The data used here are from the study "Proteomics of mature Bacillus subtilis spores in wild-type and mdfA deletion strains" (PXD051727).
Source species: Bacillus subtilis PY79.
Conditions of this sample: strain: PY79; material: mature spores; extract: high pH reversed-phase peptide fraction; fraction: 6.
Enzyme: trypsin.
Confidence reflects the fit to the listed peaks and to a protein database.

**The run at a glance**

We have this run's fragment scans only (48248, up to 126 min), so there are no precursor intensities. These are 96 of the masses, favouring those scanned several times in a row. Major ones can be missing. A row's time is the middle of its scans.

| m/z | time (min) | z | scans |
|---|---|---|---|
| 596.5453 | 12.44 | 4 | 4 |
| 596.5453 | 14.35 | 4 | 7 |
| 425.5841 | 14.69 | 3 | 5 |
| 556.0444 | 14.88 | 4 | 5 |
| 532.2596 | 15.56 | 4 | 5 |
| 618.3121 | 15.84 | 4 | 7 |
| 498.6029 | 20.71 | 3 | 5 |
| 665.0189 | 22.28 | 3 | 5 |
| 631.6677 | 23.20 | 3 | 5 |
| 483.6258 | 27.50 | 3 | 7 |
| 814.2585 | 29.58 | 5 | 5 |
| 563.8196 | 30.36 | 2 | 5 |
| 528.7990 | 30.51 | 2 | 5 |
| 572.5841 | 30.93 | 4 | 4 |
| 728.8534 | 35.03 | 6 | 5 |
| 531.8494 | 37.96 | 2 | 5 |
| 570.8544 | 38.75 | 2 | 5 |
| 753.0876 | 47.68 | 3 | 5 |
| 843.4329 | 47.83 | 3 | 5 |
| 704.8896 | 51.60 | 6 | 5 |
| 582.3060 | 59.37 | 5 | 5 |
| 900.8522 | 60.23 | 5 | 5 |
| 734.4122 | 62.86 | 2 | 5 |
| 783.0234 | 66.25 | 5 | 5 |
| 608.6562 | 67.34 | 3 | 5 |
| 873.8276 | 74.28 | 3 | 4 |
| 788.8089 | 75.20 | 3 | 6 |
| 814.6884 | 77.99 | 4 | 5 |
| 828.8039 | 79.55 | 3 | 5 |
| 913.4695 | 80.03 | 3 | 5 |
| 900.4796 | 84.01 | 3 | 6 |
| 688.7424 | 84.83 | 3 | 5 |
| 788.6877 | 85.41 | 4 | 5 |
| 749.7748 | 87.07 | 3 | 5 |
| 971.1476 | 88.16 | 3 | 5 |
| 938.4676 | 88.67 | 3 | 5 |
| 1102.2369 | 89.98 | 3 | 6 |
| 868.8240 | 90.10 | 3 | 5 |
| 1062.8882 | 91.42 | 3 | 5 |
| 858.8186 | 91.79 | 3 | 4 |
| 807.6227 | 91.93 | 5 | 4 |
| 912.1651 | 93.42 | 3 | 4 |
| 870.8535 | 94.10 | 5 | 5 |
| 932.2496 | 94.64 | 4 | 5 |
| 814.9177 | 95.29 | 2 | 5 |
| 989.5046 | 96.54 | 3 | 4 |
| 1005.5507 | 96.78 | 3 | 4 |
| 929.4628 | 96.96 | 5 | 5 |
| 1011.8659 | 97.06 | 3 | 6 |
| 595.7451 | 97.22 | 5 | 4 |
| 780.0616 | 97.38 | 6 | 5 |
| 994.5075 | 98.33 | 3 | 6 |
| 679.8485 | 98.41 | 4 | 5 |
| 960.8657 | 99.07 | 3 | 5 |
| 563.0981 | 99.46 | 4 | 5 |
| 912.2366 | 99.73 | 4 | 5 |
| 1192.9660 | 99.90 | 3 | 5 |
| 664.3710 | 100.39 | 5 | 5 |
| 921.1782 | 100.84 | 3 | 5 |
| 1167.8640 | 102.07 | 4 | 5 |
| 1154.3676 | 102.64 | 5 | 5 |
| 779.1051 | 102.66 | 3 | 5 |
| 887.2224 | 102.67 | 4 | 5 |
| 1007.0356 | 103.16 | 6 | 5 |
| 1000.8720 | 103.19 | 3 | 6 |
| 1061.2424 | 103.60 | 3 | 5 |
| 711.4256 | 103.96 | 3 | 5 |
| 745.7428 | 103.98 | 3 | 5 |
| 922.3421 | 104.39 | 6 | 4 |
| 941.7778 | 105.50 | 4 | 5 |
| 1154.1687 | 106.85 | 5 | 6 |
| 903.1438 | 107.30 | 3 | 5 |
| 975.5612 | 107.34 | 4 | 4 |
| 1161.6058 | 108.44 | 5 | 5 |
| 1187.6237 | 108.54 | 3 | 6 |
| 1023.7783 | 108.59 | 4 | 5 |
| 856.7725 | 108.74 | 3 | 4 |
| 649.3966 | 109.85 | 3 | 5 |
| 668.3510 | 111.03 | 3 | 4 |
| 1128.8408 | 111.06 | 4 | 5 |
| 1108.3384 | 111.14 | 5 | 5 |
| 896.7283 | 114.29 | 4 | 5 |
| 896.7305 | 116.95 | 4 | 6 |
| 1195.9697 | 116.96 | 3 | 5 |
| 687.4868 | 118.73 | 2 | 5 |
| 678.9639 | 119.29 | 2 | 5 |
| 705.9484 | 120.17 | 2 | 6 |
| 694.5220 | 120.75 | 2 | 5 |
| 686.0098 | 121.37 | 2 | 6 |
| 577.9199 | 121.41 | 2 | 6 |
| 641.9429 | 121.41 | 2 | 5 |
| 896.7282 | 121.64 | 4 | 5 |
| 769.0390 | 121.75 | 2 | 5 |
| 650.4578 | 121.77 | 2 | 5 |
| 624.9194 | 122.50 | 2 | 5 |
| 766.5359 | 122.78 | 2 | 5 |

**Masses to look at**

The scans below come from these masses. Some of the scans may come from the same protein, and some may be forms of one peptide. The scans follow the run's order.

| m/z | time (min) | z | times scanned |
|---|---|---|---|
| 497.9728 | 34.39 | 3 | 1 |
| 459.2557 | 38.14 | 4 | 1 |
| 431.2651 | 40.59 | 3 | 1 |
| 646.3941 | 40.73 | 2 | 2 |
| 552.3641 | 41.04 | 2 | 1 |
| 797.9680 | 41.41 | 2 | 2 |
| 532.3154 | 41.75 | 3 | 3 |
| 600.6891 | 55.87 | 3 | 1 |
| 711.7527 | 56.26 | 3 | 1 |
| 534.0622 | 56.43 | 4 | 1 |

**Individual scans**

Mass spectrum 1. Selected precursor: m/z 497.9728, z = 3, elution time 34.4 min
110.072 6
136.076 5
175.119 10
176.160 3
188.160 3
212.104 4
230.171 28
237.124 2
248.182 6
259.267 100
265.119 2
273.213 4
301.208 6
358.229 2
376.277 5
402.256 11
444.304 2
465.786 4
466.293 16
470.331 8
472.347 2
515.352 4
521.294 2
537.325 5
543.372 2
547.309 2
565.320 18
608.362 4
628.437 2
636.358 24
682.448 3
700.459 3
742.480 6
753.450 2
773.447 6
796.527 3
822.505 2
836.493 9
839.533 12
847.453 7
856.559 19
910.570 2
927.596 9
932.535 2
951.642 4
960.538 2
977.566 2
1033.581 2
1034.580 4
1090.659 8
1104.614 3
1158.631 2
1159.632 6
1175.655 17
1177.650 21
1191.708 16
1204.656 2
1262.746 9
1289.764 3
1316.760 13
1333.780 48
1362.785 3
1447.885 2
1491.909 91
Peak labels: 1491.909 = precursor, 230.171 = whole tag, 636.358 = b4, 856.559 = y5, 565.320 = b3, 1191.708 = y8, 839.533 = y5-NH3, 402.256 = b2, 175.119 = y1, 927.596 = y6, 1090.659 = y7, 847.453 = b6, 301.208 = b1, 742.480 = y4-NH3, 136.076 = imm Y, 537.325 = a3, 608.362 = a4, 515.352 = y2-NH3, 273.213 = a1, 682.448 = int(PNIK[TMT6plex]), 628.437 = y3-NH3, 547.309 = b3-H2O, 960.538 = b7, 910.570 = y6-NH3
Candidates:
1) [TMT6plex]-ATYAPNIK[TMT6plex]R | 0.99

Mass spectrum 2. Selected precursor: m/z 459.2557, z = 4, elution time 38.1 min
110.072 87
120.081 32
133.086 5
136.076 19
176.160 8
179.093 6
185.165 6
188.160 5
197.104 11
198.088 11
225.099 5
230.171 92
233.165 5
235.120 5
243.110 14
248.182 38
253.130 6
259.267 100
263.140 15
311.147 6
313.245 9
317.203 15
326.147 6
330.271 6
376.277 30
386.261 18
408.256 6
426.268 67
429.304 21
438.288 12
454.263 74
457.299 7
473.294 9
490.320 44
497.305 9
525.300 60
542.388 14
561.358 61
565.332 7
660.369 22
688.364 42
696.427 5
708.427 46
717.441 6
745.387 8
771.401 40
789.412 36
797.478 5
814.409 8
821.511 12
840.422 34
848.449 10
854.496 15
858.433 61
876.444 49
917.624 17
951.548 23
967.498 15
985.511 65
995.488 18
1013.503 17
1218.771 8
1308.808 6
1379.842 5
Peak labels: 230.171 = whole tag, 110.072 = imm H, 454.263 = b2, 426.268 = a2, 985.511 = a7, 561.358 = y3, 858.433 = b6-H2O, 525.300 = b3, 876.444 = b6, 708.427 = y4, 490.320 = y2, 688.364 = b4, 771.401 = b5-H2O, 789.412 = b5, 120.081 = imm F, 376.277 = y1, 660.369 = a4, 136.076 = imm Y, 995.488 = b7-H2O, 1013.503 = b7, 317.203 = b1, 821.511 = y5, 197.104 = int(SH-CO), 848.449 = a6, 497.305 = a3, 473.294 = y2-NH3, 326.147 = int(TSH), 225.099 = int(SH)
Candidates:
1) [TMT6plex]-SHAYTSHLFANK[TMT6plex] | 0.99

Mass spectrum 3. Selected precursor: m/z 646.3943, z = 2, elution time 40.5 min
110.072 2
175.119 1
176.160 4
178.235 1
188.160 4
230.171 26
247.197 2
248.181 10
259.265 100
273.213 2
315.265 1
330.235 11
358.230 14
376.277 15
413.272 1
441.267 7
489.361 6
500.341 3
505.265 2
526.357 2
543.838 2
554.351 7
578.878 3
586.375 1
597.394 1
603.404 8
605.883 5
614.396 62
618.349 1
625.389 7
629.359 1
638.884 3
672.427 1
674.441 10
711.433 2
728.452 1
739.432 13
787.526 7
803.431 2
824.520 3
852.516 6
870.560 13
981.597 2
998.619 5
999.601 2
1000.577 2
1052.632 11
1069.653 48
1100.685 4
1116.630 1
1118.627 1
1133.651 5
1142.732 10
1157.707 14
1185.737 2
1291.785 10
Peak labels: 614.396 = precursor-CH4SO²⁺, 230.171 = whole tag, 376.277 = y1, 358.230 = b1, 739.432 = b5-CH4SO, 870.560 = y6-CH4SO, 330.235 = a1, 1291.785 = precursor, 674.441 = y4, 603.404 = y3, 625.389 = b4-CH4SO, 554.351 = b3-CH4SO, 787.526 = y5, 441.267 = b2-CH4SO, 852.516 = b6-CH4SO, 489.361 = y2, 505.265 = b2, 803.431 = b5, 586.375 = y3-NH3, 618.349 = b3
Candidates:
1) [TMT6plex]-QM[Oxidation]LANIK[TMT6plex] | 0.99

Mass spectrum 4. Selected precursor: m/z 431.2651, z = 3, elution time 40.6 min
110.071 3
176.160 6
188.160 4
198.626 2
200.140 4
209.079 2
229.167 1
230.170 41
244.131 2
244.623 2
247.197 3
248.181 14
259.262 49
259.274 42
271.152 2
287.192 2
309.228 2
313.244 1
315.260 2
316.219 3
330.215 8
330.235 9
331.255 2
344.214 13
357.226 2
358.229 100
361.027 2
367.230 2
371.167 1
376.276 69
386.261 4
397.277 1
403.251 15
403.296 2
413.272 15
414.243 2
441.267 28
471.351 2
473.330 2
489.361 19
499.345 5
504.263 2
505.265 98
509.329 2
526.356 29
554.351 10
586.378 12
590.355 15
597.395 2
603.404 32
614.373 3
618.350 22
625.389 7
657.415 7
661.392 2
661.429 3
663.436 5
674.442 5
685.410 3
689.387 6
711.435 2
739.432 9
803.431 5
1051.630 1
Same neutral mass as scan 3, at another charge and at about the same time. Recurring here: scan 3's b1, b2, b3, b5, y1, y2, y3 and y4.
Peak labels: 358.229 = b1, 505.265 = b2, 376.276 = y1, 230.170 = whole tag, 603.404 = y3, 441.267 = b2-CH4SO, 618.350 = b3, 489.361 = y2, 590.355 = a3, 586.378 = y3-NH3, 554.351 = b3-CH4SO, 330.235 = a1, 739.432 = b5-CH4SO, 657.415 = y4-NH3, 625.389 = b4-CH4SO, 689.387 = b4, 803.431 = b5, 674.442 = y4, 471.351 = y2-H2O, 661.392 = a4
Candidates:
1) [TMT6plex]-QM[Oxidation]LANIK[TMT6plex] | 0.99

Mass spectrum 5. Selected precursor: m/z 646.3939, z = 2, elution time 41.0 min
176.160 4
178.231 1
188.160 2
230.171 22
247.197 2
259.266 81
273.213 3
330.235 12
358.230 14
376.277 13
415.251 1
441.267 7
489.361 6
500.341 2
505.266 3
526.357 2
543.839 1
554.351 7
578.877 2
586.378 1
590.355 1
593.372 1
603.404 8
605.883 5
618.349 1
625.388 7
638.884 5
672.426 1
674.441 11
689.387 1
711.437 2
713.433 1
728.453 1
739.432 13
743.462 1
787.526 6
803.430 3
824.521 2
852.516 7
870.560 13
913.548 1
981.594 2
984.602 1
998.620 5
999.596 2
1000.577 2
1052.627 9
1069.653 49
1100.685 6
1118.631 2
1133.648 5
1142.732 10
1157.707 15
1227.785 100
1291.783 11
The same neutral mass as scan 4, in a different charge state and at about the same time. Recurring here: that scan's b2, b3, b4, b5, y1, y2, y3 and y4.
Peak labels: 230.171 = whole tag, 358.230 = b1, 739.432 = b5-CH4SO, 870.560 = y6-CH4SO, 376.277 = y1, 330.235 = a1, 674.441 = y4, 1291.783 = precursor, 603.404 = y3, 625.388 = b4-CH4SO, 852.516 = b6-CH4SO, 554.351 = b3-CH4SO, 441.267 = b2-CH4SO, 489.361 = y2, 787.526 = y5, 505.266 = b2, 803.430 = b5, 689.387 = b4, 618.349 = b3, 586.378 = y3-NH3, 590.355 = a3
Candidates:
1) [TMT6plex]-QM[Oxidation]LANIK[TMT6plex] | 0.99

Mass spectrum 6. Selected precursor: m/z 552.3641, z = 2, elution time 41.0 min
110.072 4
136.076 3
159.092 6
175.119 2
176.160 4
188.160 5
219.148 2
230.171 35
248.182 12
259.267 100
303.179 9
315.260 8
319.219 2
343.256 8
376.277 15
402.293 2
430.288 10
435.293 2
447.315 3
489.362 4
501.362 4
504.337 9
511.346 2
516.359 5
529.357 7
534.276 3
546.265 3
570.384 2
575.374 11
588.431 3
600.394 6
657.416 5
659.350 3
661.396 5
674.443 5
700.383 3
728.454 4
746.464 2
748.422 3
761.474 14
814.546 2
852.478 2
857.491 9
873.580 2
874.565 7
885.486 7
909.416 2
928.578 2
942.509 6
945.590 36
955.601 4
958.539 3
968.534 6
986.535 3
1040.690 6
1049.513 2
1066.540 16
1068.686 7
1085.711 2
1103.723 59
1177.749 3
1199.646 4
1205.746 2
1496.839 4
Peak labels: 1103.723 = precursor, 230.171 = whole tag, 376.277 = y1, 761.474 = y6, 575.374 = y4, 430.288 = b2, 504.337 = y3, 315.260 = a1, 343.256 = b1, 529.357 = b3, 600.394 = b4, 657.416 = b5, 674.443 = y5, 501.362 = a3, 728.454 = b6, 447.315 = y2, 402.293 = a2, 511.346 = b3-H2O
Candidates:
1) [TMT6plex]-LSVAGAK[TMT6plex] | 0.99

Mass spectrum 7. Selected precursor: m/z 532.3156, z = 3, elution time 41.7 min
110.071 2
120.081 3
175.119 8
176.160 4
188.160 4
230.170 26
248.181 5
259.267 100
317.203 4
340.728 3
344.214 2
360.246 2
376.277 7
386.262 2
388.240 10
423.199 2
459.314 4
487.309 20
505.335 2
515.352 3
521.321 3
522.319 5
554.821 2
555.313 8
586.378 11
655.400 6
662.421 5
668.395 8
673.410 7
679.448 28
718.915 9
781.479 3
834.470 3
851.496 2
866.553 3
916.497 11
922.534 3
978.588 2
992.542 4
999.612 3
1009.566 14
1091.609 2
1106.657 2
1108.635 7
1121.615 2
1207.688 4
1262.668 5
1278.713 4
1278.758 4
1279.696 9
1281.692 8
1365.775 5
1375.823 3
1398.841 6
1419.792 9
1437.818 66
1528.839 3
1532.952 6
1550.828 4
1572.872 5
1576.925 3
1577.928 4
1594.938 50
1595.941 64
Peak labels: 1595.941 = precursor 13C, 1594.938 = precursor, 679.448 = y3, 230.170 = whole tag, 487.309 = b3, 1009.566 = y7, 916.497 = b8, 586.378 = b4, 388.240 = b2, 175.119 = y1, 1108.635 = y8, 673.410 = b5, 655.400 = b5-H2O, 662.421 = y3-NH3, 317.203 = b1, 992.542 = y7-NH3, 459.314 = a3, 515.352 = y2-NH3, 834.470 = y5-NH3, 120.081 = imm F, 922.534 = y6, 851.496 = y5, 360.246 = a2, 1091.609 = y8-NH3, 554.821 = y8²⁺
Candidates:
1) [TMT6plex]-SAVVSAGDFK[TMT6plex]R | 0.99

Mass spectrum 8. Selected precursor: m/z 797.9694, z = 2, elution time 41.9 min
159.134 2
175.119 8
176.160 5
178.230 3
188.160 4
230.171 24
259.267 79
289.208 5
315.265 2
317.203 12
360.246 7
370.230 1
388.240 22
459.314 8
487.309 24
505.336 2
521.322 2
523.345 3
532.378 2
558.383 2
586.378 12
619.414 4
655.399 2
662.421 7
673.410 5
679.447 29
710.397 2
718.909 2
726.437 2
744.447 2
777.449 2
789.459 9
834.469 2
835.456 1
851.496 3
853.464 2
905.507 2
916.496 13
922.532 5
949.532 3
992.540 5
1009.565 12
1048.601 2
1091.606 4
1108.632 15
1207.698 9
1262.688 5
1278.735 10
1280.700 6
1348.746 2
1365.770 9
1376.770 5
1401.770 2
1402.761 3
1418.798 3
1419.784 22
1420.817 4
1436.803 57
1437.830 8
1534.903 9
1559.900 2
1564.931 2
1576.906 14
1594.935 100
The same neutral mass as scan 7, at another charge and at about the same time. Shared peaks include that scan's b5, b8, y1, y3, y5, y6, y7 and y8.
Peak labels: 1594.935 = precursor, 679.447 = y3, 230.171 = whole tag, 487.309 = b3, 388.240 = b2, 1108.632 = y8, 916.496 = b8, 1009.565 = y7, 317.203 = b1, 586.378 = b4, 1278.735 = y10, 1207.698 = y9, 789.459 = precursor-NH3²⁺, 175.119 = y1, 459.314 = a3, 360.246 = a2, 662.421 = y3-NH3, 673.410 = b5, 992.540 = y7-NH3, 922.532 = y6, 289.208 = a1, 1091.606 = y8-NH3, 1420.817 = b10, 851.496 = y5, 744.447 = b6, 777.449 = y4-NH3, 834.469 = y5-NH3, 558.383 = a4, 905.507 = y6-NH3, 532.378 = y2, 655.399 = b5-H2O, 726.437 = b6-H2O, 370.230 = b2-H2O
Candidates:
1) [TMT6plex]-SAVVSAGDFK[TMT6plex]R | 0.99

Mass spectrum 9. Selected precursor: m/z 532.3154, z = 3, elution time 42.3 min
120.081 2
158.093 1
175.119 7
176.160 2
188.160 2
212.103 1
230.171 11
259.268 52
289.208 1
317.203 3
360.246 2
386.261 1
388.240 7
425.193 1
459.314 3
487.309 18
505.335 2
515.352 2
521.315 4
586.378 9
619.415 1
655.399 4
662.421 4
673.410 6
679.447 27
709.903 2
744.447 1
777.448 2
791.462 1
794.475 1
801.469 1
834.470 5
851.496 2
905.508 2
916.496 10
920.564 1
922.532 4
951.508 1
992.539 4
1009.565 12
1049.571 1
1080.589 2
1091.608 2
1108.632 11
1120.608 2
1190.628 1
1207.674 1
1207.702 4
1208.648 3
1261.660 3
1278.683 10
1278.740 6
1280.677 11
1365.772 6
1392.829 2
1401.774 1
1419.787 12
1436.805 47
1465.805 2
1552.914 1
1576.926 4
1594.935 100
The same neutral mass as scan 8, in a different charge state and at about the same time. Shared peaks include scan 8's y1, y3, y5, y6, y7, y8, y9 and y10.
Peak labels: 1594.935 = precursor, 679.447 = y3, 487.309 = b3, 1009.565 = y7, 1108.632 = y8, 230.171 = whole tag, 916.496 = b8, 586.378 = b4, 388.240 = b2, 175.119 = y1, 673.410 = b5, 1278.740 = y10, 834.470 = y5-NH3, 655.399 = b5-H2O, 1207.702 = y9, 922.532 = y6, 992.539 = y7-NH3, 662.421 = y3-NH3, 317.203 = b1, 459.314 = a3, 851.496 = y5, 1091.608 = y8-NH3, 515.352 = y2-NH3, 777.448 = y4-NH3, 120.081 = imm F, 360.246 = a2, 905.508 = y6-NH3, 794.475 = y4, 289.208 = a1, 744.447 = b6, 158.093 = y1-NH3, 801.469 = b7
Candidates:
1) [TMT6plex]-SAVVSAGDFK[TMT6plex]R | 0.99

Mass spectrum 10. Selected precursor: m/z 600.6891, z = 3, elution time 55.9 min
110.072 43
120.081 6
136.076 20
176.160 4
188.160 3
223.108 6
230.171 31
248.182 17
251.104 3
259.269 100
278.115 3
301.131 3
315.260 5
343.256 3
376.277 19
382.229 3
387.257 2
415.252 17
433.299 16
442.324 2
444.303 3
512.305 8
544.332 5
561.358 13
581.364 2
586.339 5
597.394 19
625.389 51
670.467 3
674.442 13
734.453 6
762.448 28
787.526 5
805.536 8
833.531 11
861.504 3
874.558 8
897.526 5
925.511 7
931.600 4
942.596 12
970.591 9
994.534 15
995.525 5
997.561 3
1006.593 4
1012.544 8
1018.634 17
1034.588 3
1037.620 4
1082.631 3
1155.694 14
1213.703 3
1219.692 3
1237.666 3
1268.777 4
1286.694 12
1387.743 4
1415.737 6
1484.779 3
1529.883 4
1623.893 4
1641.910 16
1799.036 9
Peak labels: 625.389 = b5, 110.072 = imm H, 230.171 = whole tag, 762.448 = b6, 136.076 = imm Y, 597.394 = a5, 376.277 = y1, 415.252 = b3, 433.299 = y2, 994.534 = b8-H2O, 674.442 = y4, 561.358 = y3, 874.558 = y6, 512.305 = b4, 1012.544 = b8, 925.511 = b7, 223.108 = int(YS-CO), 734.453 = a6, 787.526 = y5, 544.332 = y3-NH3, 1037.620 = y7, 251.104 = int(YS), 301.131 = int(HY), 387.257 = a3
Candidates:
1) [TMT6plex]-GGAPIHYSILQGK[TMT6plex] at M+1 | 0.99

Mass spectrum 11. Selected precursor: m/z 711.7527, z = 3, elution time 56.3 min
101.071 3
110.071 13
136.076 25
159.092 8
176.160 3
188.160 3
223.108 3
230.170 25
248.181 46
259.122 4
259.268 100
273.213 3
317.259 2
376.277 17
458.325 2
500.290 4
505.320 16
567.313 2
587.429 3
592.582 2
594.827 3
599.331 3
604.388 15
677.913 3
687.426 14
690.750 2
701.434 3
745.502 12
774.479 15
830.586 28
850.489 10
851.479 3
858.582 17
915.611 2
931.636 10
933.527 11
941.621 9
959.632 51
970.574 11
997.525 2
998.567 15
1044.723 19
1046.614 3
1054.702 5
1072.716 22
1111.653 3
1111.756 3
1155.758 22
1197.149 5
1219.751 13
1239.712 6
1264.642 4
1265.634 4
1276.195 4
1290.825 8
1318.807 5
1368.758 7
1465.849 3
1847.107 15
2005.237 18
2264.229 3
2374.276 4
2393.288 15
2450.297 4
Peak labels: 959.632 = b5, 830.586 = a4, 230.170 = whole tag, 136.076 = imm Y, 1155.758 = b7-CH4SO, 1072.716 = b6, 1044.723 = a6, 858.582 = b4, 376.277 = y1, 505.320 = y2, 604.388 = y3, 687.426 = y4-CH4SO, 1219.751 = b7, 745.502 = b3, 850.489 = y5-CH4SO, 931.636 = a5, 941.621 = b5-H2O, 1054.702 = b6-H2O, 587.429 = b1, 1465.849 = b9-CH4SO, 997.525 = y6-CH4SO
Candidates:
1) [TMT6plex]-K[TMT6plex]TGITIM[Oxidation]YM[Oxidation]VEK[TMT6plex] | 0.90

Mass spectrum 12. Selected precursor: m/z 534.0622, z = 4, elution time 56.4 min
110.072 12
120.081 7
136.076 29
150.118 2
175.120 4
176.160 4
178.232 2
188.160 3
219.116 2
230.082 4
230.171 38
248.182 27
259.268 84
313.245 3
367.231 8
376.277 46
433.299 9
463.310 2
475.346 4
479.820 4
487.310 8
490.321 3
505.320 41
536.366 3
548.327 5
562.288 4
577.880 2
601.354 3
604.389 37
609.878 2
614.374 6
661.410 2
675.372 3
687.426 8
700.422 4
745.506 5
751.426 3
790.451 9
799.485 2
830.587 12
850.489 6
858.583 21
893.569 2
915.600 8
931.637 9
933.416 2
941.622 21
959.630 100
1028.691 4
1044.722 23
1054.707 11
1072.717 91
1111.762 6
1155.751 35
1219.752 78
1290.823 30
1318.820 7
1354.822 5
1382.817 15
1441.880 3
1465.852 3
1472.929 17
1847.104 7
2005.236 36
Same neutral mass as scan 11, at another charge and at about the same time. The peaks in common include that scan's b3, b4, b5, b6, b7, y1, y2 and y3.
Peak labels: 959.630 = b5, 1072.717 = b6, 1219.752 = b7, 376.277 = y1, 505.320 = y2, 230.171 = whole tag, 604.389 = y3, 1155.751 = b7-CH4SO, 136.076 = imm Y, 1044.722 = a6, 858.583 = b4, 941.622 = b5-H2O, 1382.817 = b8, 830.587 = a4, 1054.707 = b6-H2O, 931.637 = a5, 487.310 = y2-H2O, 687.426 = y4-CH4SO, 1318.820 = b8-CH4SO, 850.489 = y5-CH4SO, 745.506 = b3, 1354.822 = a8, 751.426 = y4, 1465.852 = b9-CH4SO
Candidates:
1) [TMT6plex]-K[TMT6plex]TGITIM[Oxidation]YM[Oxidation]VEK[TMT6plex] | 0.99

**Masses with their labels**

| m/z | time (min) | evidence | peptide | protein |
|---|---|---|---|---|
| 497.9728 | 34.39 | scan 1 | [TMT6plex]-ATYAPNIK[TMT6plex]R | fmt |
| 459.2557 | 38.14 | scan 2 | [TMT6plex]-SHAYTSHLFANK[TMT6plex] | rpmI |
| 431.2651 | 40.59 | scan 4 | [TMT6plex]-QM[Oxidation]LANIK[TMT6plex] | rpmI |
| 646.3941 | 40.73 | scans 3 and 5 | [TMT6plex]-QM[Oxidation]LANIK[TMT6plex] | rpmI |
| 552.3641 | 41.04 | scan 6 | [TMT6plex]-LSVAGAK[TMT6plex] | fmt |
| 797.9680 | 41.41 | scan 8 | [TMT6plex]-SAVVSAGDFK[TMT6plex]R | rpmI |
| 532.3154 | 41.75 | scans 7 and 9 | [TMT6plex]-SAVVSAGDFK[TMT6plex]R | rpmI |
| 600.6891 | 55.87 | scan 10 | [TMT6plex]-GGAPIHYSILQGK[TMT6plex] at M+1 | fmt |
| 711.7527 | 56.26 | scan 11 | [TMT6plex]-K[TMT6plex]TGITIM[Oxidation]YM[Oxidation]VEK[TMT6plex] | fmt |
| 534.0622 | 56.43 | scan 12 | [TMT6plex]-K[TMT6plex]TGITIM[Oxidation]YM[Oxidation]VEK[TMT6plex] | fmt |

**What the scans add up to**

- Scans 1, 6, 10, 11 and 12: 4 peptides of Methionyl-tRNA formyltransferase (fmt, P94463). These scans cover residues 117-129, 131-142, 169-175 and 199-207 of its 317 residues.
- Scans 2, 3, 4, 5, 7, 8 and 9: 3 peptides of Large ribosomal subunit protein bL35 (rpmI, P55874). These scans cover residues 25-36, 47-57 and 60-66 of its 66 residues.